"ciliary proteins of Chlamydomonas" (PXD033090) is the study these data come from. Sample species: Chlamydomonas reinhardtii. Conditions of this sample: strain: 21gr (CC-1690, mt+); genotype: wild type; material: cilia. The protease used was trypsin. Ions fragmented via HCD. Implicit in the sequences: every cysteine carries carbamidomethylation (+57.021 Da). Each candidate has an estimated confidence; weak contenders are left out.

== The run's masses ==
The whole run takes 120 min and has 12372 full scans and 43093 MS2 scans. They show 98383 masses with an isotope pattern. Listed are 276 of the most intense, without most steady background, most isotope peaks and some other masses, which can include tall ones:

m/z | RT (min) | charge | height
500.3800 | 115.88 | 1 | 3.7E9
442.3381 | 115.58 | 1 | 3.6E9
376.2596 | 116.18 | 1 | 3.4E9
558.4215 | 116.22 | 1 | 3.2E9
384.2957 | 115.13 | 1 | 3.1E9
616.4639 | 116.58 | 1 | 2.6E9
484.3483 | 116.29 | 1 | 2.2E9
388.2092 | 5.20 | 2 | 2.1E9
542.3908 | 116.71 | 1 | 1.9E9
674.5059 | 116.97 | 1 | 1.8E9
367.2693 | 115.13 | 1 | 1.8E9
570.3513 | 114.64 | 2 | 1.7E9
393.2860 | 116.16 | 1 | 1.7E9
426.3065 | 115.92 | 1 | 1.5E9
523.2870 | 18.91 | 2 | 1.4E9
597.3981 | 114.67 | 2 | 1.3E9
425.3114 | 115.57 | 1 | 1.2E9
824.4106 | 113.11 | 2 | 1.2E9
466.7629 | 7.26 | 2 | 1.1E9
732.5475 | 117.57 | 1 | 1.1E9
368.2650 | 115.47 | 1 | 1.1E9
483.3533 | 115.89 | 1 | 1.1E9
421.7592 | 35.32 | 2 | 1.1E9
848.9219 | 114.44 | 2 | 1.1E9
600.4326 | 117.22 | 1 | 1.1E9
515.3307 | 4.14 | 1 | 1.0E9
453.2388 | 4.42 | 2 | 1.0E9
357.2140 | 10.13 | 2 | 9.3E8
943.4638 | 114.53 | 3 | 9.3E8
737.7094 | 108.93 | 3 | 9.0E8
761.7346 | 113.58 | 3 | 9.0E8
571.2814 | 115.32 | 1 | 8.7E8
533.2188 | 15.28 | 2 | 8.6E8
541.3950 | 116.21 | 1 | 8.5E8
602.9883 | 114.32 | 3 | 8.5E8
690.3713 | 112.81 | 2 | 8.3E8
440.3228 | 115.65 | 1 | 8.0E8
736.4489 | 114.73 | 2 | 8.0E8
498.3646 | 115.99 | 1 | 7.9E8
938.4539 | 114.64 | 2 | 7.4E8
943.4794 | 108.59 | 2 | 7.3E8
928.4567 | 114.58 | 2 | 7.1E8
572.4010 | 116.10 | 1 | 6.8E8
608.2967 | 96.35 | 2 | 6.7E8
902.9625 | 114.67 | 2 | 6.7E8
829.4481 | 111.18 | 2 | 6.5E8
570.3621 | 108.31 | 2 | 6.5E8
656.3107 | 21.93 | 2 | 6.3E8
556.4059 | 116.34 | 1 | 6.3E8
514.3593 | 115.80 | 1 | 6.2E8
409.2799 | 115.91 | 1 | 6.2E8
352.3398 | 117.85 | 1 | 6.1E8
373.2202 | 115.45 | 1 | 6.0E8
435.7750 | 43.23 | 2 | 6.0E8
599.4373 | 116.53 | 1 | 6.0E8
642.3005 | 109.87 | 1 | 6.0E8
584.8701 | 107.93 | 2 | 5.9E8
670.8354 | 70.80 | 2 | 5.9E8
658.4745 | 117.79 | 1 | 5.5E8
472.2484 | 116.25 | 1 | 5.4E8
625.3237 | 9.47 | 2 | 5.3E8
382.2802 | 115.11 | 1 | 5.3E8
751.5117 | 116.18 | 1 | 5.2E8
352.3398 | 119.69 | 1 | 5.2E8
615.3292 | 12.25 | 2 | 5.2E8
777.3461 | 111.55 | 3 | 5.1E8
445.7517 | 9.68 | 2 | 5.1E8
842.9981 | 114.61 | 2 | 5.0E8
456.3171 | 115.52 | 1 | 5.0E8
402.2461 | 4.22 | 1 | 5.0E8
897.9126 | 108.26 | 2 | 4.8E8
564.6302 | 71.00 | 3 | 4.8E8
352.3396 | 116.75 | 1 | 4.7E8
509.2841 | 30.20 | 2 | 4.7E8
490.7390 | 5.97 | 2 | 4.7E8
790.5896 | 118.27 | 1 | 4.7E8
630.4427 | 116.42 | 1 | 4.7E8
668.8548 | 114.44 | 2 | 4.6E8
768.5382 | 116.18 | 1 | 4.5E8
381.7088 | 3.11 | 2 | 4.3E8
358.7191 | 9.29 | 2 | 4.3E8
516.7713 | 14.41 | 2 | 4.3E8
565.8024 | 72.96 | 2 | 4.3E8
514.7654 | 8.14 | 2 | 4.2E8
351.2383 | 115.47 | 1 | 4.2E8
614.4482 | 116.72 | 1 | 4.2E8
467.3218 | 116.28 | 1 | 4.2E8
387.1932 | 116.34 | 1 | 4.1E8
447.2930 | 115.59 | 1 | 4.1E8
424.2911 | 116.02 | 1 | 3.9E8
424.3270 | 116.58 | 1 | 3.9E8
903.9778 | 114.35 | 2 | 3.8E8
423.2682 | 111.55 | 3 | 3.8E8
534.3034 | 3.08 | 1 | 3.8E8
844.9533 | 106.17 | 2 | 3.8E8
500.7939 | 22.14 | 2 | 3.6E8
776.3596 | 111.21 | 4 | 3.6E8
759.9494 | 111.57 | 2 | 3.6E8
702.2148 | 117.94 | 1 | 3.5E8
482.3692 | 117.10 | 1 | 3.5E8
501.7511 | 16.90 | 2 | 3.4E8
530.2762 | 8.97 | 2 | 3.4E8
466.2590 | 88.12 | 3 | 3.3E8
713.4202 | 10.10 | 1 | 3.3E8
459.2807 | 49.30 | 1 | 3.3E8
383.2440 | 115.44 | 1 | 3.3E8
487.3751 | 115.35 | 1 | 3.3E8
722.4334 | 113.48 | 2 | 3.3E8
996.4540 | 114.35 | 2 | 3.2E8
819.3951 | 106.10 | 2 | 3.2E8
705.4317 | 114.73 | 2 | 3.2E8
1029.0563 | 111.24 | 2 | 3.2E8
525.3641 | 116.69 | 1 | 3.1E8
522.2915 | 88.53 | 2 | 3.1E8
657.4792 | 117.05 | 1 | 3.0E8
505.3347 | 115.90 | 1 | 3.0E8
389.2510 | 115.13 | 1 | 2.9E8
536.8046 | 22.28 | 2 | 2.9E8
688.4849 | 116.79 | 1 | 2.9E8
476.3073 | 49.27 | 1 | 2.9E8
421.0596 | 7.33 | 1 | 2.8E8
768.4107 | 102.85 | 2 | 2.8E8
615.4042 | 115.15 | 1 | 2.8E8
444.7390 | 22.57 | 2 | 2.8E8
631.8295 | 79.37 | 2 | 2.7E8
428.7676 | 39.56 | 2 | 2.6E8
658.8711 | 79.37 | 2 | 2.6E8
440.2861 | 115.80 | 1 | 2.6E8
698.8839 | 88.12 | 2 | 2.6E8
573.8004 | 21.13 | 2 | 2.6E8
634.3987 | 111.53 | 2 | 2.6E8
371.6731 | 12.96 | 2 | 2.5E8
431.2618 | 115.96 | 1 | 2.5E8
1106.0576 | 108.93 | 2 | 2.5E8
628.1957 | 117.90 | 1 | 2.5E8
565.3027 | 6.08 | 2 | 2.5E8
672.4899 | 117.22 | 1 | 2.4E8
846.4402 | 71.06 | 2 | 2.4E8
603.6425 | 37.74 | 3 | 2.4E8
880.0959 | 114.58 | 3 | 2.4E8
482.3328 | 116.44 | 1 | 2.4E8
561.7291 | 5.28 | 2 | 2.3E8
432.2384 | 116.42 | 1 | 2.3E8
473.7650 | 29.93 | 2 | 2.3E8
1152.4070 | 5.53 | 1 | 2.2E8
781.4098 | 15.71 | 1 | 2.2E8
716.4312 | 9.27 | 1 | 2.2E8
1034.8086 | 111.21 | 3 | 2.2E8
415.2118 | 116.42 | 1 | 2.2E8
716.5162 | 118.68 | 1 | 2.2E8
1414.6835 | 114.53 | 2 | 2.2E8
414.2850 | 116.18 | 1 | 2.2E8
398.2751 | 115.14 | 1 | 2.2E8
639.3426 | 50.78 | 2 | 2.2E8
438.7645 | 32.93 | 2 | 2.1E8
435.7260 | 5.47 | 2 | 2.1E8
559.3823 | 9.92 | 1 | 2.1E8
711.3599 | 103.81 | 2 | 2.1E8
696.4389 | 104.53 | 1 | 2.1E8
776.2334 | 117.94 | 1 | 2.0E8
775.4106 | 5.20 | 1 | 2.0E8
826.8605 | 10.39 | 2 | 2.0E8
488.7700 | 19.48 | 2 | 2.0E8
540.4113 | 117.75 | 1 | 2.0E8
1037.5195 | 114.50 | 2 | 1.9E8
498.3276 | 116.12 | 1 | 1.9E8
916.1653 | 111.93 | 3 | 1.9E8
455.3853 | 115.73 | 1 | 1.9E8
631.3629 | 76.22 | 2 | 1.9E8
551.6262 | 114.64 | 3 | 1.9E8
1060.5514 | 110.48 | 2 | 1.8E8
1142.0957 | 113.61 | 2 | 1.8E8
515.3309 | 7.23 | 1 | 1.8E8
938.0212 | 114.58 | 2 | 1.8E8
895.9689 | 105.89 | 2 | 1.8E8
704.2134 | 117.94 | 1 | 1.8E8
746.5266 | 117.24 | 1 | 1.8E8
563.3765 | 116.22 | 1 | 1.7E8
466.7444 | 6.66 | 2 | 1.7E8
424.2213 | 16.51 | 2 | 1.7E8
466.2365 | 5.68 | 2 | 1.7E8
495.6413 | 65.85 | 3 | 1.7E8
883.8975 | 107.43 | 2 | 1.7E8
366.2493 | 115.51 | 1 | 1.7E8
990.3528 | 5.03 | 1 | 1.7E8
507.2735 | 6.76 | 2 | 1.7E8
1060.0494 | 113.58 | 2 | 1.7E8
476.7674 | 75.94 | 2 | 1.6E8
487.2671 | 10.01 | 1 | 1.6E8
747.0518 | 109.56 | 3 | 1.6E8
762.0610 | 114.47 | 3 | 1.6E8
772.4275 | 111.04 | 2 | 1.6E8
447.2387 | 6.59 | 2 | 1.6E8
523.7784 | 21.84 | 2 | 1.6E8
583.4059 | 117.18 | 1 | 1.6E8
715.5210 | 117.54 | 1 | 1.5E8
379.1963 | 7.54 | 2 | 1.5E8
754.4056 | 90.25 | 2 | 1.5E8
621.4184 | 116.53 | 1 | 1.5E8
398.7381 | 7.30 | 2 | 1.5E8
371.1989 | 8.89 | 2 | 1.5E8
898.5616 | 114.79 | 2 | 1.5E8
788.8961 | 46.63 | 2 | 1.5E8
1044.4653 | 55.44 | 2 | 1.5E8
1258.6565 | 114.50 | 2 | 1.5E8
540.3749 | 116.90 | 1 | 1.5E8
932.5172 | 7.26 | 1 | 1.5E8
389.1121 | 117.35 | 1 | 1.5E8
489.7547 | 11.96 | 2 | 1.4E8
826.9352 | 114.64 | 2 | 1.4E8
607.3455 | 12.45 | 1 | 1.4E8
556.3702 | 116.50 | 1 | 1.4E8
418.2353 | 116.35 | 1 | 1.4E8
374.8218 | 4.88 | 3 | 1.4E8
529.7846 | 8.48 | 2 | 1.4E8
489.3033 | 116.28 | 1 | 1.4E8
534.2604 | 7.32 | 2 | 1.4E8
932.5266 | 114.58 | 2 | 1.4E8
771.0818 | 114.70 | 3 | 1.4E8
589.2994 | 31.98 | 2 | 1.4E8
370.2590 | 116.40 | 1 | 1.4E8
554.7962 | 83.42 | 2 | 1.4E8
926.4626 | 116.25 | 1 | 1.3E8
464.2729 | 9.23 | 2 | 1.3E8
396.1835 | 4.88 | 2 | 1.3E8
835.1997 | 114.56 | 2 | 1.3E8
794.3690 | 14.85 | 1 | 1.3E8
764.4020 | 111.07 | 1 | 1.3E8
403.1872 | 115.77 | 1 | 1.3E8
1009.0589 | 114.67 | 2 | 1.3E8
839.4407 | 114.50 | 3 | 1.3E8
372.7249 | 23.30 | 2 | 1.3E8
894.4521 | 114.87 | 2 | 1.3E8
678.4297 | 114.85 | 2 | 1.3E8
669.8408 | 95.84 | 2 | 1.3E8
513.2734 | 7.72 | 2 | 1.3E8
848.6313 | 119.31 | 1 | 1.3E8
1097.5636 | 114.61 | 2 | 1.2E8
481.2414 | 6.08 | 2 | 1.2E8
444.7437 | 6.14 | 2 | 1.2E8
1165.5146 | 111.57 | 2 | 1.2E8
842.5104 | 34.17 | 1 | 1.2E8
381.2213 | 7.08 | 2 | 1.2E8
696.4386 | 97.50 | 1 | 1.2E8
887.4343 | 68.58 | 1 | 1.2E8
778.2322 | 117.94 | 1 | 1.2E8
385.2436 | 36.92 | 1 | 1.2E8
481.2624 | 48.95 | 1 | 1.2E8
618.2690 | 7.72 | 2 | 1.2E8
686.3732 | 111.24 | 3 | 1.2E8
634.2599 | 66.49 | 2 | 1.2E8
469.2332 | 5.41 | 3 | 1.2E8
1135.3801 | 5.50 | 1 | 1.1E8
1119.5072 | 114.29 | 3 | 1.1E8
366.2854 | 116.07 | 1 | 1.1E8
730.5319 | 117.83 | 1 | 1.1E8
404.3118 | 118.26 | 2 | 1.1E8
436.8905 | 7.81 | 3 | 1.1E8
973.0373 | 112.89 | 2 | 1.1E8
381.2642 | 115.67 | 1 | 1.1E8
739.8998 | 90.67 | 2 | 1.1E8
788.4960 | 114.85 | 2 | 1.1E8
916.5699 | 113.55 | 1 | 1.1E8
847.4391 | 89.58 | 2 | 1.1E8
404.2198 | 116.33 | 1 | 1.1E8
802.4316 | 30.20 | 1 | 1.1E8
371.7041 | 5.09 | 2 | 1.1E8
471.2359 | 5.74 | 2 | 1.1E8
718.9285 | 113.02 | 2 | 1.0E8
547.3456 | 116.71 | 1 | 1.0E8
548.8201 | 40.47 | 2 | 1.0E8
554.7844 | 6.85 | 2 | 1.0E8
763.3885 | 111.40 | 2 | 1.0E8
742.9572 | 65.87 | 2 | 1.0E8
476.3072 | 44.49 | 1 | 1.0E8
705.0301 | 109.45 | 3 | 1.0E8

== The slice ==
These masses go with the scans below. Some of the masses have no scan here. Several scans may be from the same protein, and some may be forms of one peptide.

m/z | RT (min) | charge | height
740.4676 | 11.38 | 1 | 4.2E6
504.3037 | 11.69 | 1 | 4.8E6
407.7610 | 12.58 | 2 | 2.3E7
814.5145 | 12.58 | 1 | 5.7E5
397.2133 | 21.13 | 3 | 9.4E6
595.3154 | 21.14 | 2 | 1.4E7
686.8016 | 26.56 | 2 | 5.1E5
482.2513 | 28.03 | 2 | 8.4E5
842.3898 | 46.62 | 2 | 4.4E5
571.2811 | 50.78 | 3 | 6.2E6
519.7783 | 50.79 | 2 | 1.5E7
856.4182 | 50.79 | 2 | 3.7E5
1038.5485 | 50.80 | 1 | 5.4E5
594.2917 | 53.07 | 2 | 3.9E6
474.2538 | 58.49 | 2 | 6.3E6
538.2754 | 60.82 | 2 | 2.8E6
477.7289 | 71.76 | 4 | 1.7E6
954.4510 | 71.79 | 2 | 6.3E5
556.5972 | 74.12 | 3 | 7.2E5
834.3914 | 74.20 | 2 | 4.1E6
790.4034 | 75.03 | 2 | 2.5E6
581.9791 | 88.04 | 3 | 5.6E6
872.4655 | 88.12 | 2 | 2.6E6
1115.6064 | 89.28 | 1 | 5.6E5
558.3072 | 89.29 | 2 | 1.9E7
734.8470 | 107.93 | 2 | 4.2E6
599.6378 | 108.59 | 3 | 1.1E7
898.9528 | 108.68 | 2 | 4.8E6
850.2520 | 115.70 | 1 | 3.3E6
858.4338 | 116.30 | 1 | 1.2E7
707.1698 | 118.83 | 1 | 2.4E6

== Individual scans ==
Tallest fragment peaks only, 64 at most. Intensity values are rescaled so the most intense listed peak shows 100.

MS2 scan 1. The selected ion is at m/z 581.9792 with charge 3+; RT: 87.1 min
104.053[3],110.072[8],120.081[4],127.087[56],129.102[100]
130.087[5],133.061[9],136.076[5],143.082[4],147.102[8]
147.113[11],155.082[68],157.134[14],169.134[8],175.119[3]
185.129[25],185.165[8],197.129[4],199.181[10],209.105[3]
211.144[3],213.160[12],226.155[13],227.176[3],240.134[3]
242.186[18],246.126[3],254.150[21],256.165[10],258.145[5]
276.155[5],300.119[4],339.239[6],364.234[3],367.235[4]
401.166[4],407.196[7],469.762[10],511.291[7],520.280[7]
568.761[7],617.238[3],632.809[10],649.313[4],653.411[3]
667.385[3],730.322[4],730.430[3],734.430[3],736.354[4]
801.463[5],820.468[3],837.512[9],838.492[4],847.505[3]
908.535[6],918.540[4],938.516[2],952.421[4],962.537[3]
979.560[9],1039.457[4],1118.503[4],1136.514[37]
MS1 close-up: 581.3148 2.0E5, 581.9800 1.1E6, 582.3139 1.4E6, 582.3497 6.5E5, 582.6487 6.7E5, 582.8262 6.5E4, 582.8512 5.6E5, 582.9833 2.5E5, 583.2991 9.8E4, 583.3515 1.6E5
Candidates: {"GPVILKPSDTSELMEK": "99%"}
From: Dynein gamma chain, flagellar outer arm (ODA2, Q39575)
Fragment annotation:
imm M: 104.053
a2: 127.087
y1-H2O: 129.102
y1-NH3: 130.087
y1: 147.113
b2: 155.082
internal PV-CO: 169.134
internal VI-CO: 185.165
internal PV: 197.129
internal IL-CO: 199.181
internal VI: 213.160
a3: 226.155
internal IL: 227.176
internal LK: 242.186
b3: 254.150
y2-H2O: 258.145
y2: 276.155
internal PSD: 300.119
a4: 339.239
b4: 367.235
internal PSDT: 401.166
y3: 407.196
y4: 520.280
y10²⁺: 568.761
internal PSDTSE: 617.238
y11²⁺: 632.809
y6: 736.354
y8: 952.421
y9: 1039.457
y10-H2O: 1118.503
y10: 1136.514

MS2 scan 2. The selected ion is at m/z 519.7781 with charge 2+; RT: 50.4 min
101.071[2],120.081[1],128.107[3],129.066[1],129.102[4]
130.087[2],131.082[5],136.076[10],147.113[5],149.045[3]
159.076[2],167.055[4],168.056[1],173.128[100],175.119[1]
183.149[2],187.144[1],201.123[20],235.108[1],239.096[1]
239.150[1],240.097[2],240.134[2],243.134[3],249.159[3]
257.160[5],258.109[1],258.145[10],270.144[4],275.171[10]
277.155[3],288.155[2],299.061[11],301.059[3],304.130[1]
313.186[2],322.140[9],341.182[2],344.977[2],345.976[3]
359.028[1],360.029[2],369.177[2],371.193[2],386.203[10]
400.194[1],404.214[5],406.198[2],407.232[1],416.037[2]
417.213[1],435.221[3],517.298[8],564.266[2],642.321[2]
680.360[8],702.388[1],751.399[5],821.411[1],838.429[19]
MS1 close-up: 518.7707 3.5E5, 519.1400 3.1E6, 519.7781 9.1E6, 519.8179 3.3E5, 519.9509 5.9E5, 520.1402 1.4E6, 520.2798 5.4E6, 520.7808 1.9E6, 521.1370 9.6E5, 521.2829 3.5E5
Candidates: {"SLSAYLEQK": "99%"}
From: Dynein gamma chain, flagellar outer arm (ODA2, Q39575)
Fragment annotation:
imm Q: 101.071
y1-H2O: 129.102
y1-NH3: 130.087
internal SA-CO: 131.082
imm Y: 136.076
y1: 147.113
internal SA: 159.076
a2: 173.128
b2: 201.123
internal AY: 235.108
internal EQ-H2O: 240.097
internal LE: 243.134
internal YL-CO: 249.159
y2-H2O: 257.160
internal EQ: 258.109
y2-NH3: 258.145
b3-H2O: 270.144
y2: 275.171
internal YL: 277.155
b3: 288.155
internal SAY-H2O: 304.130
internal SAY: 322.140
b4-H2O: 341.182
internal LEQ: 371.193
y3-H2O: 386.203
y3: 404.214
internal YLE: 406.198
internal LSAY: 435.221
y4: 517.298
y5: 680.360
y6: 751.399
y7: 838.429

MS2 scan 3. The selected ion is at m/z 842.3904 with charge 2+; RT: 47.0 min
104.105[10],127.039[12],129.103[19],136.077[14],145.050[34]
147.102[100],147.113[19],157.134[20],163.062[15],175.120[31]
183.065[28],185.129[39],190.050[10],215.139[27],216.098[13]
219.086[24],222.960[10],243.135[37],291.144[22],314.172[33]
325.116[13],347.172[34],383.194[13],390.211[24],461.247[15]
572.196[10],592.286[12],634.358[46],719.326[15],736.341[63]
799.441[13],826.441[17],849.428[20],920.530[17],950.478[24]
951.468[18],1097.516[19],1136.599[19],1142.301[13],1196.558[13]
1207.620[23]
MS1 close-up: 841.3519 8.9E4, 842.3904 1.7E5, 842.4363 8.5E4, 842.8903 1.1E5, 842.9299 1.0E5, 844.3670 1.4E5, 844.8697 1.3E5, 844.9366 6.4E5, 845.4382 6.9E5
Candidates: {"LEESQM[Oxidation]TLGSMATNR": "99%"}
From: Dynein gamma chain, flagellar outer arm (ODA2, Q39575)
Fragment annotation:
y1: 175.120
a2: 215.139
b2: 243.135
y3: 390.211
y4: 461.247
y5: 592.286
y7: 736.341
y8: 849.428
y9: 950.478
y10: 1097.516

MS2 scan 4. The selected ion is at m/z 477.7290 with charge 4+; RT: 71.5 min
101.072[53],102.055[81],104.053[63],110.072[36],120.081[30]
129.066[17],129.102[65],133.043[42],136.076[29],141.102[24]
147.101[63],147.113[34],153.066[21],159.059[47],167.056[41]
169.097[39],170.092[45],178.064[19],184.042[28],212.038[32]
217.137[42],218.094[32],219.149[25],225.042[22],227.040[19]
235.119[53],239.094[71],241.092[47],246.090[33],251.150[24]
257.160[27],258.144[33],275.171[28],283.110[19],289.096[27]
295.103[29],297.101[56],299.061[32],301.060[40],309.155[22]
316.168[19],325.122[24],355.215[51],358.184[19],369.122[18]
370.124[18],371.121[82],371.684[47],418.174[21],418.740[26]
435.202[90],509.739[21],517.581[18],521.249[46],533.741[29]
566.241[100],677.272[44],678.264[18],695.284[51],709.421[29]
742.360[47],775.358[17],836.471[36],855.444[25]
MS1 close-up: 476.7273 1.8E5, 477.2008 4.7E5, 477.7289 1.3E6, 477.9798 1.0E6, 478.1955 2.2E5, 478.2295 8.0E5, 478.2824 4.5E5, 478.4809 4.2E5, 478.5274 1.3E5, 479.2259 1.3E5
Candidates: {"NMLPHLHEQLEMCQK": "99%"}
From: Dynein gamma chain, flagellar outer arm (ODA2, Q39575)
Fragment annotation:
imm Q: 101.072
imm E: 102.055
imm M: 104.053
imm H: 110.072
y1-H2O: 129.102
imm C(cam): 133.043
y1: 147.113
a2: 218.094
b2: 246.090
y2-H2O: 257.160
y2-NH3: 258.144
y2: 275.171
y3-NH3: 418.174
y3: 435.202
y4: 566.241
y5-H2O: 677.272
y5: 695.284
internal PHLHEQ: 742.360
y12²⁺: 775.358

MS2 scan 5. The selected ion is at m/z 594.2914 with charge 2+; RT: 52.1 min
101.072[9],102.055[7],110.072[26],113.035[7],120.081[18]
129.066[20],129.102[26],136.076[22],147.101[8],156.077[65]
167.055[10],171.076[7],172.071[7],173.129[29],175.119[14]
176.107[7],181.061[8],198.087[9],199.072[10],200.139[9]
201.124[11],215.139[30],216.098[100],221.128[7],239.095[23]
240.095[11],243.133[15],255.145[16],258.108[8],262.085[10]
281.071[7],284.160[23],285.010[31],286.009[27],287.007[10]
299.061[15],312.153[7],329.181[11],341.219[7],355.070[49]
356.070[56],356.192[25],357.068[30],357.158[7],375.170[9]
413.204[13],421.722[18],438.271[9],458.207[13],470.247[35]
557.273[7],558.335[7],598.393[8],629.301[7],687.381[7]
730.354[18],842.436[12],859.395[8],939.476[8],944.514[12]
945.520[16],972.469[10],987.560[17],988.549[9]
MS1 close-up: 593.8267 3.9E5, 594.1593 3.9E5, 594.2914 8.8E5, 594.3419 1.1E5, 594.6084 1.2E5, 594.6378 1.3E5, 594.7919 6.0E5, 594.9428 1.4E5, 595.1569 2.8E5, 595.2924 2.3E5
Candidates: {"TNLETCITVH": "99%"}
From: Dynein gamma chain, flagellar outer arm (ODA2, Q39575)
Fragment annotation:
imm E: 102.055
imm H: 110.072
y1: 156.077
b2-H2O: 198.087
b2-NH3: 199.072
b2: 216.098
y2: 255.145
b3-NH3: 312.153
b3: 329.181
y3: 356.192
internal TCI-H2O: 357.158
internal TCI: 375.170
y5: 629.301
y6: 730.354
y7: 859.395
y8: 972.469

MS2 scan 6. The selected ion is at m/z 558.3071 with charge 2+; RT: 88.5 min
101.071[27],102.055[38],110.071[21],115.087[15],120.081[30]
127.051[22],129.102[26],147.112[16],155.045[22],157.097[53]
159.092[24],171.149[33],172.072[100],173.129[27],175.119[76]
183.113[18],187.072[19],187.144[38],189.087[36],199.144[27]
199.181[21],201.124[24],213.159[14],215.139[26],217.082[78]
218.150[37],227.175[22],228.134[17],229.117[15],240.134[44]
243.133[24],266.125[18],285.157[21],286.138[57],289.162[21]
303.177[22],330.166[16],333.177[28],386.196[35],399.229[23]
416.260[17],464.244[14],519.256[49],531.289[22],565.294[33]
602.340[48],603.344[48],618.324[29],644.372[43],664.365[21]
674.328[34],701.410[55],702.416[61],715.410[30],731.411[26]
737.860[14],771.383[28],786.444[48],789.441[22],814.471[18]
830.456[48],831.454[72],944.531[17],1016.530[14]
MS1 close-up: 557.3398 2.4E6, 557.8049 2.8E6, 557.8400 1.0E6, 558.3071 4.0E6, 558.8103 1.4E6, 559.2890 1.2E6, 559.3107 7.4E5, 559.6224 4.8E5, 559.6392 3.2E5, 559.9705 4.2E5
Candidates: {"GNIEVWLQR picked at isotope +1": "99%"}
From: Dynein gamma chain, flagellar outer arm (ODA2, Q39575)
Fragment annotation:
imm Q: 101.071
imm E: 102.055
b2-NH3: 155.045
imm W: 159.092
b2: 172.072
y1: 175.119
b3: 285.157
y2: 303.177
y3: 416.260
y4: 602.340
y4+i: 603.344
y5: 701.410
y5+i: 702.416
y6: 830.456
y6+i: 831.454

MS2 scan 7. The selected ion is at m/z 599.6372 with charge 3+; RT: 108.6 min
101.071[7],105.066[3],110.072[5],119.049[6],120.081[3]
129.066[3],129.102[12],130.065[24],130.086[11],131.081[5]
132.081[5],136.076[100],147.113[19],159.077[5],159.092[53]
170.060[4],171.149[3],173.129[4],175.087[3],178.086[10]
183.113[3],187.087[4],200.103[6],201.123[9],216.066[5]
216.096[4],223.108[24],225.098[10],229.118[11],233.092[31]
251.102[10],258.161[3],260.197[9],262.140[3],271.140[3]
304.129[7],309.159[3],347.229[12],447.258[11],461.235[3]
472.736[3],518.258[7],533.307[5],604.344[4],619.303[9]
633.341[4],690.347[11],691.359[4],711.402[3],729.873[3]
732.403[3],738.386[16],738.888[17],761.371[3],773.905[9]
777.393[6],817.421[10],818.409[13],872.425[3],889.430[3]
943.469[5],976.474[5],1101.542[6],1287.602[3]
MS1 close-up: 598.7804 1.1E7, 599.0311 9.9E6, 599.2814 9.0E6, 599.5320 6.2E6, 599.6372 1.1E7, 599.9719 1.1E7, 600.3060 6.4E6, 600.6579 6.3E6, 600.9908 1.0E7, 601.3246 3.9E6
Candidates: {"YSAPFRDEVQAWSIK": "99%"}
From: Dynein gamma chain, flagellar outer arm (ODA2, Q39575)
Fragment annotation:
imm Q: 101.071
imm F: 120.081
y1-H2O: 129.102
y1-NH3: 130.086
internal SA-CO: 131.081
imm Y: 136.076
y1: 147.113
internal SA: 159.077
imm W: 159.092
internal SI-CO: 173.129
internal SI-H2O: 183.113
internal QA: 200.103
internal SI: 201.123
a2: 223.108
internal EV: 229.118
b2-H2O: 233.092
b2: 251.102
y2: 260.197
b3-H2O: 304.129
y3: 347.229
y4: 533.307
y5: 604.344
y12-NH3²⁺: 729.873
y6: 732.403
y12²⁺: 738.386
y12²⁺+i: 738.888
y13²⁺: 773.905
y14²⁺: 817.421

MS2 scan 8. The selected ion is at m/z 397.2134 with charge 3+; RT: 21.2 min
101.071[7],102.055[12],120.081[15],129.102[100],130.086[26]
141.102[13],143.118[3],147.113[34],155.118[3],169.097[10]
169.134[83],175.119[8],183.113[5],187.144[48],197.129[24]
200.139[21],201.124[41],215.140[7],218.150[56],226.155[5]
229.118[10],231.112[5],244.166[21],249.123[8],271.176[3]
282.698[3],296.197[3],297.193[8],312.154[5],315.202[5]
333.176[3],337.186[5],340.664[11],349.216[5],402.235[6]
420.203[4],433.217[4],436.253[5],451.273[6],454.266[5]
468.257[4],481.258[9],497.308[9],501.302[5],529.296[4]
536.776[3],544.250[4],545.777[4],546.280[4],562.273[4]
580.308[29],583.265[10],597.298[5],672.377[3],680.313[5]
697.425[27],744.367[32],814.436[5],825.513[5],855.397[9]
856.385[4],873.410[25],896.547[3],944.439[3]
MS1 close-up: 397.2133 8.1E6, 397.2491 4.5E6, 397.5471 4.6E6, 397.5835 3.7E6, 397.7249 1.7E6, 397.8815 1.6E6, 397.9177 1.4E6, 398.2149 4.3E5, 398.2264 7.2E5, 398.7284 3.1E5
Candidates: {"VEFERPVDAK": "99%"}
From: Dynein gamma chain, flagellar outer arm (ODA2, Q39575)
Fragment annotation:
imm E: 102.055
imm F: 120.081
y1-H2O: 129.102
y1-NH3: 130.086
y1: 147.113
y2-H2O: 200.139
a2: 201.124
y2: 218.150
b2: 229.118
internal PVD: 312.154
y3: 333.176
internal FER: 433.217
internal RPVD: 468.257
y8²⁺: 481.258
y5: 529.296
y9-H2O²⁺: 536.776
y9²⁺: 545.777
y9²⁺+i: 546.280
y7: 814.436

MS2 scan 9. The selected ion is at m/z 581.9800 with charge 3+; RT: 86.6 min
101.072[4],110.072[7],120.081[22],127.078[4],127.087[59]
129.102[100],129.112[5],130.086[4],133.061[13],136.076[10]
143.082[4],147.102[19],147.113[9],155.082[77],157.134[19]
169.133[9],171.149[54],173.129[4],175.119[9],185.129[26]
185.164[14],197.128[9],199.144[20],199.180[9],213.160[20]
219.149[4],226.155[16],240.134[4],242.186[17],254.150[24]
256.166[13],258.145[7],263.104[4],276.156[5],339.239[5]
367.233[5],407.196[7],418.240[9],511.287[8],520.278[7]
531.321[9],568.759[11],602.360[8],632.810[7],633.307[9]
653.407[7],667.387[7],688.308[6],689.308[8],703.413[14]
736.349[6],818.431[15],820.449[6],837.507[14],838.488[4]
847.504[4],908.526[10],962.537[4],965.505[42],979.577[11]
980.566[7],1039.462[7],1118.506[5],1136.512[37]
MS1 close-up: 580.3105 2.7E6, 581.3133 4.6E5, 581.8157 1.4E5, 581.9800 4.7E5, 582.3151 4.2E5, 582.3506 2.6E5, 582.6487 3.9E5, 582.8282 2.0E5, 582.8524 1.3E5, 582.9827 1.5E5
The same precursor as scan 1. Recurring here: that scan's y2, y3, y4, y6, y9, y10, y10²⁺ and y11²⁺.
Candidates: {"GPVILKPSDTSELMEK": "99%"}
From: Dynein gamma chain, flagellar outer arm (ODA2, Q39575)
Fragment annotation:
a2: 127.087
y1-H2O: 129.102
y1-NH3: 130.086
y1: 147.113
b2: 155.082
a3: 226.155
b3: 254.150
y2-H2O: 258.145
y2: 276.156
a4: 339.239
b4: 367.233
y3: 407.196
y4: 520.278
y10²⁺: 568.759
y11²⁺: 632.810
y11²⁺+i: 633.307
y6: 736.349
y9: 1039.462
y10-H2O: 1118.506
y10: 1136.512
Further peaks fit a co-eluting peptide: VVFDTALTAAR [z=2] - y1 175.119, b2 199.144, y4 418.240, y5 531.321, y6 602.360, y7 703.413, y8 818.431, y9 965.505

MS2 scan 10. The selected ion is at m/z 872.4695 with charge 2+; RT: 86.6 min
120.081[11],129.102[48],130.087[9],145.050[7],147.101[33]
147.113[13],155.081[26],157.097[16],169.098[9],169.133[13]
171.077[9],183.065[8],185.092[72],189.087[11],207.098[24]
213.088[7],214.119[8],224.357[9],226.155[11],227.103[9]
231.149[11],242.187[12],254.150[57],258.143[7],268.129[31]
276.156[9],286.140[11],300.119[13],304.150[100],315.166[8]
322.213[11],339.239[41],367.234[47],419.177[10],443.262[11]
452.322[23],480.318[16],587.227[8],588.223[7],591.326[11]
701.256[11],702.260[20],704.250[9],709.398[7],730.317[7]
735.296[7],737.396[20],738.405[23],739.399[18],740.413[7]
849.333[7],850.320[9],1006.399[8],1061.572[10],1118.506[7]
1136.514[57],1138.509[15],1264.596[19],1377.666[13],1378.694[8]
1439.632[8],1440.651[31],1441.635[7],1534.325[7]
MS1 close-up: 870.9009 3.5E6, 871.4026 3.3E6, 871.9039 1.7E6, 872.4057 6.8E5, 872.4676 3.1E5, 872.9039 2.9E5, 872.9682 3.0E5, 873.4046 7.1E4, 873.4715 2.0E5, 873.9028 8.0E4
Same neutral mass as scan 9, in a different charge state and at about the same time. Recurring here: that scan's b2, b3, b4, y1, y2 and y10.
Candidates: {"GPVILKPSDTSELMEK": "90%"}
From: Dynein gamma chain, flagellar outer arm (ODA2, Q39575)
Fragment annotation:
y1-H2O: 129.102
y1-NH3: 130.087
y1: 147.113
b2: 155.081
a3: 226.155
b3: 254.150
y2-H2O: 258.143
y2: 276.156
internal PSD: 300.119
a4: 339.239
b4: 367.234
a5: 452.322
b5: 480.318
y10-H2O: 1118.506
y10: 1136.514
Further peaks fit a co-eluting peptide: KTNVFFPEGCAADPST [z=2] - y2 207.098, y3 304.150, y4 419.177, b4 443.262, b6 737.396

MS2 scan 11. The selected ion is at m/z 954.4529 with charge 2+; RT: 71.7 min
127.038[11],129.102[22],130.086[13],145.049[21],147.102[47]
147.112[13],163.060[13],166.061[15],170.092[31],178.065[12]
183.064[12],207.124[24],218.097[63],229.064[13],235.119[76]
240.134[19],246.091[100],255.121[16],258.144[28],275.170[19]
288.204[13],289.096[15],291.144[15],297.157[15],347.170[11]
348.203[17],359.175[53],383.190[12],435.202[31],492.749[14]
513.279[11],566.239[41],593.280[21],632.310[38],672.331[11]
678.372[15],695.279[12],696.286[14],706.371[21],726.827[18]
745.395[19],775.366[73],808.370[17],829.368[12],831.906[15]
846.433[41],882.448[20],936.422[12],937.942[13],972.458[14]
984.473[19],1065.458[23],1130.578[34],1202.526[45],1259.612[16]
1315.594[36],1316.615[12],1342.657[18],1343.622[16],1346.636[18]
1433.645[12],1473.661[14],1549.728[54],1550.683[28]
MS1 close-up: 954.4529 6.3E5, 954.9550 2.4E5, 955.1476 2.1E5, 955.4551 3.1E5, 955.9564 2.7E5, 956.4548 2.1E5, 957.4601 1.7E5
Same neutral mass as scan 4, in a different charge state and at about the same time. Recurring here: that scan's b2, y1, y2, y3, y4, y5 and y12²⁺.
Candidates: {"NMLPHLHEQLEMCQK": "99%"}
From: Dynein gamma chain, flagellar outer arm (ODA2, Q39575)
Fragment annotation:
y1-H2O: 129.102
y1-NH3: 130.086
y1: 147.112
internal PH-CO: 207.124
a2: 218.097
b2-NH3: 229.064
internal PH: 235.119
b2: 246.091
y2-NH3: 258.144
y2: 275.170
internal CQ: 289.096
internal LPH: 348.203
b3: 359.175
y3: 435.202
y4: 566.239
b5: 593.280
a6: 678.372
y5: 695.279
b6: 706.371
y11²⁺: 726.827
y12²⁺: 775.366
y6: 808.370
y13²⁺: 831.906
y7: 936.422
b8: 972.458
y8: 1065.458
y9: 1202.526
y10: 1315.594
b11: 1342.657
y12: 1549.728

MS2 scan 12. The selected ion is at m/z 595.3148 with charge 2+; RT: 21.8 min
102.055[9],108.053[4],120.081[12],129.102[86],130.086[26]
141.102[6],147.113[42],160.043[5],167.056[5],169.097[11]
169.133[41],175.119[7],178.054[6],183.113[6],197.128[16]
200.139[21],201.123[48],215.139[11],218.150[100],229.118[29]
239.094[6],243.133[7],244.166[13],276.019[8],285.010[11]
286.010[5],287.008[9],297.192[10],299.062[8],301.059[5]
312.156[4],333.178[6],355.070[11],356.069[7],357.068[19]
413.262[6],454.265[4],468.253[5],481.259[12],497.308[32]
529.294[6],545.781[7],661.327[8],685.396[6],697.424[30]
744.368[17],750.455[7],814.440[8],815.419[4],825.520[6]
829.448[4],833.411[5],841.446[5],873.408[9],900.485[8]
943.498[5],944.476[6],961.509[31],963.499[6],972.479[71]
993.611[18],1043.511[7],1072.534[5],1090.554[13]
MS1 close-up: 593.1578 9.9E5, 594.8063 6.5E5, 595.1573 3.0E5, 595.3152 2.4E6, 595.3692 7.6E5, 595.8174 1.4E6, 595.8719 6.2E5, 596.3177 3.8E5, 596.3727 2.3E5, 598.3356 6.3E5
The same neutral mass as scan 8, at another charge. The peaks in common include scan 8's b2, y1, y2, y3, y5, y7, y8²⁺ and y9²⁺.
Candidates: {"VEFERPVDAK": "99%"}
From: Dynein gamma chain, flagellar outer arm (ODA2, Q39575)
Fragment annotation:
imm E: 102.055
imm F: 120.081
y1-H2O: 129.102
y1-NH3: 130.086
y1: 147.113
internal PV-CO: 169.133
internal PV: 197.128
y2-H2O: 200.139
a2: 201.123
y2: 218.150
b2: 229.118
internal PVD: 312.156
y3: 333.178
internal RPVD: 468.253
y8²⁺: 481.259
y5: 529.294
y9²⁺: 545.781
b5: 661.327
y6: 685.396
y7: 814.440
y8-H2O: 943.498
y8-NH3: 944.476
y8: 961.509
b8: 972.479
b9: 1043.511
y9-H2O: 1072.534
y9: 1090.554

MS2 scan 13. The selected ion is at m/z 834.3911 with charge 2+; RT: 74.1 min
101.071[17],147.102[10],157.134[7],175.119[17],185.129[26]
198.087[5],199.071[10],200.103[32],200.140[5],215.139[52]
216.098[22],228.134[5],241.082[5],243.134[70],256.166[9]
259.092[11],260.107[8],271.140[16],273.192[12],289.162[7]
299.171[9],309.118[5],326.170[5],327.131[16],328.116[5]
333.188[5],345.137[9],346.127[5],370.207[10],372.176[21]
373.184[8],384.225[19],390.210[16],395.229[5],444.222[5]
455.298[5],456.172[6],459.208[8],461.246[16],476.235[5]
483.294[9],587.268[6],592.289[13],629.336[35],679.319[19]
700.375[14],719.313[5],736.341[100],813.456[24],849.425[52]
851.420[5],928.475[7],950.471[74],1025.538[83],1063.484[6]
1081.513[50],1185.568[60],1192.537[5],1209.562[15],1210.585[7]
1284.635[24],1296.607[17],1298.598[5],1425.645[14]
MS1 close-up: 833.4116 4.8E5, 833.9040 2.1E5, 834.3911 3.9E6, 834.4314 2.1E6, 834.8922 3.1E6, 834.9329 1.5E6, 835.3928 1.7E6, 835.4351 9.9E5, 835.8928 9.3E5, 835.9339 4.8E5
Compared with scan 3, the neutral mass is about 16.00 Da lighter. The peaks in common include that scan's b2, y1, y3, y4, y5, y7, y8 and y9. Moved by the same mass: scan 3's y10 to 1081.513.
Candidates: {"LEESQMTLGSMATNR": "99%"}
From: Dynein gamma chain, flagellar outer arm (ODA2, Q39575)
Fragment annotation:
imm Q: 101.071
y1: 175.119
internal SQ-H2O: 198.087
a2: 215.139
internal SQ: 216.098
internal EE-H2O: 241.082
b2: 243.134
internal EE: 259.092
internal QM: 260.107
y2: 289.162
internal EES-H2O: 328.116
internal EES: 346.127
b3: 372.176
y3-NH3: 373.184
y3: 390.210
y4-NH3: 444.222
b4: 459.208
y4: 461.246
b5: 587.268
y5: 592.289
y6: 679.319
y7-NH3: 719.313
y7: 736.341
y8: 849.425
y9: 950.471
y10: 1081.513
y11-NH3: 1192.537
y11: 1209.562
y12: 1296.607
y13: 1425.645

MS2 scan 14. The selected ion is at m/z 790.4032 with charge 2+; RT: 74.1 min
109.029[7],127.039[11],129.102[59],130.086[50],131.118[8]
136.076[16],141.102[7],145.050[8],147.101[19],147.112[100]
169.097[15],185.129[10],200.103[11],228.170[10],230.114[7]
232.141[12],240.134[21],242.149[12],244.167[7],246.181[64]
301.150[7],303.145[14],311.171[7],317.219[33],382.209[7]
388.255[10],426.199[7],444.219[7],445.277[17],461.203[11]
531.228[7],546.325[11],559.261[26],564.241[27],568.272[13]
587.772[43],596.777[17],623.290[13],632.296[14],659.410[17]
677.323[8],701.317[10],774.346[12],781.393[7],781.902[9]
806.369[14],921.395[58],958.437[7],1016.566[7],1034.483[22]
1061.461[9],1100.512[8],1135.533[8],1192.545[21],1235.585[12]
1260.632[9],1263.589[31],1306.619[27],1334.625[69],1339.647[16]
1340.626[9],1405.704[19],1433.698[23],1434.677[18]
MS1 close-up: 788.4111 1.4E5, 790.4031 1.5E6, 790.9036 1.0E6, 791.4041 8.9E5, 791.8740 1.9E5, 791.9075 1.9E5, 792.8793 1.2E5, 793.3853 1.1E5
Candidates: {"YREDIEDLTGAAVK": "99%"}
From: Dynein gamma chain, flagellar outer arm (ODA2, Q39575)
Fragment annotation:
y1-H2O: 129.102
y1-NH3: 130.086
imm Y: 136.076
y1: 147.112
internal GAA: 200.103
y2-H2O: 228.170
internal TGA: 230.114
internal AAV: 242.149
y2: 246.181
internal TGAA: 301.150
b2-NH3: 303.145
y3: 317.219
y4: 388.255
y5: 445.277
b7²⁺: 461.203
y6: 546.325
b9-H2O²⁺: 559.261
b4: 564.241
b9²⁺: 568.272
b10-H2O²⁺: 587.772
b10²⁺: 596.777
b11-H2O²⁺: 623.290
b11²⁺: 632.296
y7: 659.410
b5: 677.323
precursor-H2O²⁺: 781.393
b6: 806.369
b7: 921.395
y10: 1016.566
b8: 1034.483
b9: 1135.533
b10: 1192.545
a11: 1235.585
y12: 1260.632
b11: 1263.589
b12: 1334.625
a13: 1405.704
b13: 1433.698

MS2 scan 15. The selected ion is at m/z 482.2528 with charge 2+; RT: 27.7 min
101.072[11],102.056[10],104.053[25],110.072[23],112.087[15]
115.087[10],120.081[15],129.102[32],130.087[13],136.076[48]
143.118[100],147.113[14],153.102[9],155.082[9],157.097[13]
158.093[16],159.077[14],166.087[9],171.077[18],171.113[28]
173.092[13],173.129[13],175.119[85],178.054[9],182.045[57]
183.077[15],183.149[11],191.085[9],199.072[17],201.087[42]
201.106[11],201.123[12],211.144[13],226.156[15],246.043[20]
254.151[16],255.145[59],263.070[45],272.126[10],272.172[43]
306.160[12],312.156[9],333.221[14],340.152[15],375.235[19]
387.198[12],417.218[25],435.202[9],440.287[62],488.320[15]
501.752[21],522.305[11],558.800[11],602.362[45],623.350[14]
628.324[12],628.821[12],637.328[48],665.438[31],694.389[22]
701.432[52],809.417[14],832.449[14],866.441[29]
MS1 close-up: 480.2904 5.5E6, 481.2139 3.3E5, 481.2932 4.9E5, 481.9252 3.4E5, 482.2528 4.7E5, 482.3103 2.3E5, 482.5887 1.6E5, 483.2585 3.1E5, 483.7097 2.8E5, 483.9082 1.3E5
Candidates: {"DM[Oxidation]VNITVR": "99%"}
From: Dynein gamma chain, flagellar outer arm (ODA2, Q39575)
Fragment annotation:
imm M: 104.053
imm R-NH3: 112.087
y1-NH3: 158.093
y1: 175.119
b2-CH4SO: 199.072
b2: 263.070
y3: 375.235
y4: 488.320
y5: 602.362
y6: 701.432

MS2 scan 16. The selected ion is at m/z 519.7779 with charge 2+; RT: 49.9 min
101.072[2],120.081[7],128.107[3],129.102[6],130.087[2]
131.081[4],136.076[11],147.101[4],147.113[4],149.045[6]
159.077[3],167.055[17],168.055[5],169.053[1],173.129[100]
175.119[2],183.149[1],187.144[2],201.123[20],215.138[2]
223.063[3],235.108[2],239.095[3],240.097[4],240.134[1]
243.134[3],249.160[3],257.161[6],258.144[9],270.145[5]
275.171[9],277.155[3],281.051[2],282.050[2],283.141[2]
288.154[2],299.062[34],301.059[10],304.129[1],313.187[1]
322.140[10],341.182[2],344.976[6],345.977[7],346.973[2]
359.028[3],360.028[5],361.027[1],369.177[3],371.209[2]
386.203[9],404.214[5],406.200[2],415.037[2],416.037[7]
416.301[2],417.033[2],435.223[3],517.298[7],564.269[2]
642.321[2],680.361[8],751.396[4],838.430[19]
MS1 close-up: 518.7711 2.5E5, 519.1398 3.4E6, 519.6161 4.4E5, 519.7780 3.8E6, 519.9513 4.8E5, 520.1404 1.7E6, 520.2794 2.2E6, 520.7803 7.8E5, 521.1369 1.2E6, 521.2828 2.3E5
The same precursor as scan 2. The peaks in common include that scan's b3, y1, y2, y3, y4, y5, y6 and y7.
Candidates: {"SLSAYLEQK": "99%"}
From: Dynein gamma chain, flagellar outer arm (ODA2, Q39575)
Fragment annotation:
imm Q: 101.072
y1-H2O: 129.102
y1-NH3: 130.087
internal SA-CO: 131.081
imm Y: 136.076
y1: 147.113
internal SA: 159.077
a2: 173.129
b2: 201.123
internal LE-CO: 215.138
internal AY: 235.108
internal LE: 243.134
internal YL-CO: 249.160
y2-H2O: 257.161
y2-NH3: 258.144
b3-H2O: 270.145
y2: 275.171
internal YL: 277.155
b3: 288.154
internal SAY-H2O: 304.129
internal SAY: 322.140
b4-H2O: 341.182
y3-H2O: 386.203
y3: 404.214
internal YLE: 406.200
internal LSAY: 435.223
y4: 517.298
y5: 680.361
y6: 751.396
y7: 838.430

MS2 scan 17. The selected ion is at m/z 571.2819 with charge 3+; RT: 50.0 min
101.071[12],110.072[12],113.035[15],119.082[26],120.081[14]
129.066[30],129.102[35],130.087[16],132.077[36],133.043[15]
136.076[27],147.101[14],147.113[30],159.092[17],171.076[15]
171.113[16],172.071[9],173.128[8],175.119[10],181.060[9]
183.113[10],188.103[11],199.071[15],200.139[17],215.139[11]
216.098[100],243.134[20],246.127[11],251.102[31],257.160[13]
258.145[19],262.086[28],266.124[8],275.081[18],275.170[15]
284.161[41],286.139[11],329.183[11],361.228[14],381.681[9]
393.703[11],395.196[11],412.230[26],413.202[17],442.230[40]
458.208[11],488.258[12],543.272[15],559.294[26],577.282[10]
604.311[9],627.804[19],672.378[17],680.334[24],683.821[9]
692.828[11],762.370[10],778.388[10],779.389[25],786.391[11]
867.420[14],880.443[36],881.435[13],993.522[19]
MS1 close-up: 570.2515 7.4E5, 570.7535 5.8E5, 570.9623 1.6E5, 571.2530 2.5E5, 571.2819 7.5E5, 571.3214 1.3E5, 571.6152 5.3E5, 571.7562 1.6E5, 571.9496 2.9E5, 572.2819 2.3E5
Compared with scan 5, the neutral mass is about 524.26 Da heavier. Recurring here: that scan's b2 and b3. Moved by the same mass: scan 5's y1 to 680.334 (y5 here), y2 to 779.389 (y6 here), y3 to 880.443 (y7 here).
Candidates: {"TNLETCITVHMHQK": "99%"}
From: Dynein gamma chain, flagellar outer arm (ODA2, Q39575)
Fragment annotation:
imm Q: 101.071
imm H: 110.072
y1-H2O: 129.102
y1-NH3: 130.087
imm C(cam): 133.043
y1: 147.113
a2: 188.103
b2-NH3: 199.071
b2: 216.098
y2-H2O: 257.160
y2-NH3: 258.145
y2: 275.170
b3: 329.183
y3-NH3: 395.196
y3: 412.230
y8-H2O²⁺: 488.258
y4: 543.272
y9²⁺: 577.282
y10²⁺: 627.804
y5: 680.334
y11-NH3²⁺: 683.821
y6-NH3: 762.370
y6: 779.389
y7: 880.443
y8: 993.522

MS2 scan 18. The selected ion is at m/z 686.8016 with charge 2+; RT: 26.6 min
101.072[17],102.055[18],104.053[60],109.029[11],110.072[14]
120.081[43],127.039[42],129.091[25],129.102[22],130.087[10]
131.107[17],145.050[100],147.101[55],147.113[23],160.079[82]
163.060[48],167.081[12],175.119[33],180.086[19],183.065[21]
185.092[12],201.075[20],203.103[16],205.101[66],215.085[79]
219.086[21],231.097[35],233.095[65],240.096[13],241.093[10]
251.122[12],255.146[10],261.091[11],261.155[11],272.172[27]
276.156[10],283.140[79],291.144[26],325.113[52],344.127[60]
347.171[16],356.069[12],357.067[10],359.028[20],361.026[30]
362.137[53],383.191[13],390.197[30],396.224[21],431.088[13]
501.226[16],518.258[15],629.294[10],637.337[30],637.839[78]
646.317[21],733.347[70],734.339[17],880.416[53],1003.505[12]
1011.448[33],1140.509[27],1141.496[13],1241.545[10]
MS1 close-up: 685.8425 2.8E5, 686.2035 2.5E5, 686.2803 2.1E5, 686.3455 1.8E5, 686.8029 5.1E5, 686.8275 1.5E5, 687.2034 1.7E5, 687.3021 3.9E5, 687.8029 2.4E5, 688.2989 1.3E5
Candidates: {"MTEMFSQQNEK": "99%"}
From: Dynein gamma chain, flagellar outer arm (ODA2, Q39575)
Fragment annotation:
imm Q: 101.072
imm E: 102.055
imm M: 104.053
imm F: 120.081
y1-H2O: 129.102
y1-NH3: 130.087
y1: 147.113
a2: 205.101
b2-H2O: 215.085
b2: 233.095
y2: 276.156
b3-H2O: 344.127
b3: 362.137
y3: 390.197
y4-NH3: 501.226
y4: 518.258
y5-NH3: 629.294
y5: 646.317
y6: 733.347
y7: 880.416
y8: 1011.448
y9: 1140.509
y10: 1241.545

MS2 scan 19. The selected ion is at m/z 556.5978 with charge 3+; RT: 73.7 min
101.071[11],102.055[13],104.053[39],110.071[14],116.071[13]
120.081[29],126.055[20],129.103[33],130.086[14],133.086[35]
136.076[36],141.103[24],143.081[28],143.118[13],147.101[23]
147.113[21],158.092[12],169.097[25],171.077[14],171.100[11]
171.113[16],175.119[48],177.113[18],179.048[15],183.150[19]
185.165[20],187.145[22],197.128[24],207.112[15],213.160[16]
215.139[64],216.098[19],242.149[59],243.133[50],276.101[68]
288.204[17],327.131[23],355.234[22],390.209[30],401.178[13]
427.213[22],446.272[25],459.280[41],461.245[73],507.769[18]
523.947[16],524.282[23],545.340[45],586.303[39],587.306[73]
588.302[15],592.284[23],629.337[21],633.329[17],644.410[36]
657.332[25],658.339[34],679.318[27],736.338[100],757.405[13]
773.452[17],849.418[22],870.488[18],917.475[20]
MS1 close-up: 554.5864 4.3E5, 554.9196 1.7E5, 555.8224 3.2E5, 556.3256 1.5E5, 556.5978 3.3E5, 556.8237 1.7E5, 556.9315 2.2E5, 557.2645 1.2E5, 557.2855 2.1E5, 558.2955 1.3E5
Same neutral mass as scan 13, in a different charge state and at about the same time. The peaks in common include that scan's b2, y1, y3, y4, y5, y6, y7 and y8.
Candidates: {"LEESQMTLGSMATNR": "99%"}
From: Dynein gamma chain, flagellar outer arm (ODA2, Q39575)
Fragment annotation:
imm Q: 101.071
imm E: 102.055
imm M: 104.053
y1-NH3: 158.092
y1: 175.119
a2: 215.139
b2: 243.133
internal GSM: 276.101
y3: 390.209
y4: 461.245
y5: 592.284
y6: 679.318
y7: 736.338
y8: 849.418
Further peaks fit a co-eluting peptide: AAVLVAPPGMGK [z=2] - b2 143.081, y1 147.113, b3 242.149, b4 355.234, y6 586.303, y7 657.332

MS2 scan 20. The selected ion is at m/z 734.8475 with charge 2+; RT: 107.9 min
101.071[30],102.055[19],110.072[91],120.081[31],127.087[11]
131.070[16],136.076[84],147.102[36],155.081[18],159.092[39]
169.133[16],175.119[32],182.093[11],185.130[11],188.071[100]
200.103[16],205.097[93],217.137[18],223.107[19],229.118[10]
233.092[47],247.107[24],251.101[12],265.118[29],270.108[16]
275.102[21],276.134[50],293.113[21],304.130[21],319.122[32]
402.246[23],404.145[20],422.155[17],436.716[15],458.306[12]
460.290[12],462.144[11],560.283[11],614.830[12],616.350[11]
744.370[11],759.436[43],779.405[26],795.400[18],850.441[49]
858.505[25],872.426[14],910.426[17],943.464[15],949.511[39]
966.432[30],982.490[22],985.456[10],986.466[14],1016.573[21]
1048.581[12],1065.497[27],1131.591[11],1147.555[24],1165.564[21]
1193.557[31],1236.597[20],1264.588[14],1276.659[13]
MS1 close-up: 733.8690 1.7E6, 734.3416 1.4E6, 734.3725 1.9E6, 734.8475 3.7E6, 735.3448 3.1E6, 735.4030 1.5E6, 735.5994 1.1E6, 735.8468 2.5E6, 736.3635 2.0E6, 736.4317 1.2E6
Against scan 7, this peptide measures about 328.21 Da lighter. The peaks in common include scan 7's b2. Shifted by that mass: scan 7's y4 to 205.097 (y1 here), y5 to 276.134 (y2 here).
Candidates: {"YSAPFRDEVQAW": "99%"}
From: Dynein gamma chain, flagellar outer arm (ODA2, Q39575)
Fragment annotation:
imm Q: 101.071
imm E: 102.055
imm F: 120.081
imm Y: 136.076
imm W: 159.092
y1: 205.097
a2: 223.107
b2-H2O: 233.092
b2: 251.101
y2: 276.134
b3-H2O: 304.130
internal PFRDEV: 744.370
b8: 966.432
b9: 1065.497
y9: 1147.555
a10: 1165.564
b10: 1193.557
a11: 1236.597
b11: 1264.588

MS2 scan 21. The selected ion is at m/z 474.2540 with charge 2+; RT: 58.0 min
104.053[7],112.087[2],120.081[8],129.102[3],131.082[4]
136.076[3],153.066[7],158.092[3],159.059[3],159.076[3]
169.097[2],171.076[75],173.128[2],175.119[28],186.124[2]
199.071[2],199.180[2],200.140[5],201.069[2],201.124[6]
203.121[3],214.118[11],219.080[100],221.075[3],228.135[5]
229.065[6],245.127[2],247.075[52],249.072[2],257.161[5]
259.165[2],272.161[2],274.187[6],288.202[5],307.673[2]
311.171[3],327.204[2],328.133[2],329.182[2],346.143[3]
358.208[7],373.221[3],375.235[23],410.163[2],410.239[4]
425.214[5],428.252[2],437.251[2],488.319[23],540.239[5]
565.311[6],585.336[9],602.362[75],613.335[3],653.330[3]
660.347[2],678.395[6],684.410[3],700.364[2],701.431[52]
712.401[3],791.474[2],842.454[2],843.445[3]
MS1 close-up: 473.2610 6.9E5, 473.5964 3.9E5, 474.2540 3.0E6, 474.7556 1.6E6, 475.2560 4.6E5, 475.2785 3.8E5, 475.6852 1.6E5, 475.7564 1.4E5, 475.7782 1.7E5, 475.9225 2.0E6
Relative to scan 15, this peptide measures about 16.00 Da lighter. The peaks in common include that scan's y1, y3, y4, y5 and y6. Shifted by that mass: scan 15's b2 to 247.075.
Candidates: {"DMVNITVR": "99%"}
From: Dynein gamma chain, flagellar outer arm (ODA2, Q39575)
Fragment annotation:
imm M: 104.053
imm R-NH3: 112.087
y1-NH3: 158.092
internal TV-CO: 173.128
y1: 175.119
internal VN-CO: 186.124
internal NI-CO: 200.140
internal TV: 201.124
internal VN: 214.118
a2: 219.080
internal NI: 228.135
b2-H2O: 229.065
b2: 247.075
y2-NH3: 257.161
y2: 274.187
internal NIT-H2O: 311.171
internal VNI: 327.204
b3-H2O: 328.133
internal NIT: 329.182
b3: 346.143
y3-NH3: 358.208
y3: 375.235
internal VNIT: 428.252
y4: 488.319
y5-NH3: 585.336
y5: 602.362
y6-NH3: 684.410
y6: 701.431

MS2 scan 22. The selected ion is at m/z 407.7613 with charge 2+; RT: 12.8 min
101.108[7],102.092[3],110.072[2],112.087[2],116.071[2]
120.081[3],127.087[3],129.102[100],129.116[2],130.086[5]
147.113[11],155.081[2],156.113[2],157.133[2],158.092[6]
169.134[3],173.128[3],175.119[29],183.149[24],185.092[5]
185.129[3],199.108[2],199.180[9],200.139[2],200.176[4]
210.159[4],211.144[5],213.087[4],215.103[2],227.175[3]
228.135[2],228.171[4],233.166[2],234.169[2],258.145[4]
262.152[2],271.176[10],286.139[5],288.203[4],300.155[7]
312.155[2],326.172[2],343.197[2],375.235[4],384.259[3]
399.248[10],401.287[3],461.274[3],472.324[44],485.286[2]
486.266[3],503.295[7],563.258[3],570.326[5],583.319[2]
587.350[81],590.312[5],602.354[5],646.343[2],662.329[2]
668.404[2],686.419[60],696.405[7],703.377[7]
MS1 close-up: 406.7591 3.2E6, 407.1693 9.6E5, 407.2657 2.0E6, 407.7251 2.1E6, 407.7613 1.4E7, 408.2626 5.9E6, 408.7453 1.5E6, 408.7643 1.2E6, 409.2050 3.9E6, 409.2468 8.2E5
Candidates: {"KVDALLR": "99%"}
From: Dynein gamma chain, flagellar outer arm (ODA2, Q39575)
Fragment annotation:
a1: 101.108
imm R-NH3: 112.087
internal AL-CO: 157.133
y1-NH3: 158.092
y1: 175.119
internal AL: 185.129
b4-NH3²⁺: 199.108
internal LL-CO: 199.180
a2: 200.176
b2-H2O: 210.159
b2-NH3: 211.144
internal VD: 215.103
internal LL: 227.175
b2: 228.171
y2-NH3: 271.176
internal VDA: 286.139
y2: 288.203
internal DAL: 300.155
b3-NH3: 326.172
b3: 343.197
y3-NH3: 384.259
precursor-NH3²⁺: 399.248
y3: 401.287
y4: 472.324
y5-NH3: 570.326
y5: 587.350
y6-H2O: 668.404
y6: 686.419

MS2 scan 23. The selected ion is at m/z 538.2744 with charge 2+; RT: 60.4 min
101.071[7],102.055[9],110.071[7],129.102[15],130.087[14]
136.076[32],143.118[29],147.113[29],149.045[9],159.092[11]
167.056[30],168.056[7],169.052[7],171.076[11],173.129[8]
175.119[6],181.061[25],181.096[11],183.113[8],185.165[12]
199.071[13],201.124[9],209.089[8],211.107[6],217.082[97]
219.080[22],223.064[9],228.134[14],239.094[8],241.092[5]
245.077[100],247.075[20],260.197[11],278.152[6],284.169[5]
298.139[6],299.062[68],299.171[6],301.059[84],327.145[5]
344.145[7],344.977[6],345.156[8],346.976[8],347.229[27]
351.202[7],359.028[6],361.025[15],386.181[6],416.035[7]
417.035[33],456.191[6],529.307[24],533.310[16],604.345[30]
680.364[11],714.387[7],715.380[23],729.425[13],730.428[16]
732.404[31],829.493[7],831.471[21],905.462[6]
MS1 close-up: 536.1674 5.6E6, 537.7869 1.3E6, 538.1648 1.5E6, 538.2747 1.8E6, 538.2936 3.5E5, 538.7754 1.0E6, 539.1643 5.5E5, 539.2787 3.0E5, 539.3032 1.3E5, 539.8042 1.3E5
Against scan 7, this peptide measures about 721.36 Da lighter. Recurring here: that scan's y1, y2, y3, y4, y5 and y6.
Candidates: {"DEVQAWSIK": "99%"}
From: Dynein gamma chain, flagellar outer arm (ODA2, Q39575)
Fragment annotation:
imm Q: 101.071
imm E: 102.055
y1-H2O: 129.102
y1-NH3: 130.087
y1: 147.113
imm W: 159.092
a2: 217.082
b2: 245.077
y2: 260.197
internal VQA: 299.171
internal AWS-H2O: 327.145
b3: 344.145
internal AWS: 345.156
y3: 347.229
internal QAW: 386.181
y4: 533.310
y5: 604.345
y6-H2O: 714.387
y6-NH3: 715.380
y6: 732.404
y7: 831.471

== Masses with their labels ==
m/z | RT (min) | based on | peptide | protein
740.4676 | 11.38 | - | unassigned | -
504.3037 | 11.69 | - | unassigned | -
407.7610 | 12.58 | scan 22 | KVDALLR | ODA2
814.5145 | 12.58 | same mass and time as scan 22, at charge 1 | KVDALLR | ODA2
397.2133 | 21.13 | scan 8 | VEFERPVDAK | ODA2
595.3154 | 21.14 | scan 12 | VEFERPVDAK | ODA2
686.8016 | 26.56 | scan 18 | MTEMFSQQNEK | ODA2
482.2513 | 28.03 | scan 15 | DM[Oxidation]VNITVR | ODA2
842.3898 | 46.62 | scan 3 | LEESQM[Oxidation]TLGSMATNR | ODA2
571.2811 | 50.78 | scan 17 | TNLETCITVHMHQK | ODA2
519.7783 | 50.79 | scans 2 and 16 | SLSAYLEQK | ODA2
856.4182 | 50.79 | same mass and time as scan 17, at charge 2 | TNLETCITVHMHQK | ODA2
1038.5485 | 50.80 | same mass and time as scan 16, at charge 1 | SLSAYLEQK | ODA2
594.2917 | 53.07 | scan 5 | TNLETCITVH | ODA2
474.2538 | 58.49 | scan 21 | DMVNITVR | ODA2
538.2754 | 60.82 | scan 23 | DEVQAWSIK | ODA2
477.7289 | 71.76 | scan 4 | NMLPHLHEQLEMCQK | ODA2
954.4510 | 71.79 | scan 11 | NMLPHLHEQLEMCQK | ODA2
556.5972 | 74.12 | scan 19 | LEESQMTLGSMATNR | ODA2
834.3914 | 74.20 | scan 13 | LEESQMTLGSMATNR | ODA2
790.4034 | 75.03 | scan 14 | YREDIEDLTGAAVK | ODA2
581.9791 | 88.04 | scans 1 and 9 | GPVILKPSDTSELMEK | ODA2
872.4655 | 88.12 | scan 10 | GPVILKPSDTSELMEK | ODA2
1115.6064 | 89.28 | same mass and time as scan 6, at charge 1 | GNIEVWLQR picked at isotope +1 | ODA2
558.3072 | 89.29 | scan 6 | GNIEVWLQR picked at isotope +1 | ODA2
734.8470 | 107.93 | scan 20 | YSAPFRDEVQAW | ODA2
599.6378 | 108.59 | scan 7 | YSAPFRDEVQAWSIK | ODA2
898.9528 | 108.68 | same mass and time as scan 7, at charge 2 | YSAPFRDEVQAWSIK | ODA2
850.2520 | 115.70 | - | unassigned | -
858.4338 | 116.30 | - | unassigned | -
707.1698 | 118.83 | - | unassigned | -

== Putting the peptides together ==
- Scans 1, 2, 3, 4, 5, 6, 7, 8, 9, 10, 11, 12, 13, 14, 15, 16, 17, 18, 19, 20, 21, 22 and 23: 15 peptides of Dynein gamma chain, flagellar outer arm (ODA2, Q39575). These scans cover residues 1367-1380, 1409-1454, 1527-1550, 1602-1631, 1700-1714 and 1723-1736 of its 4485 residues.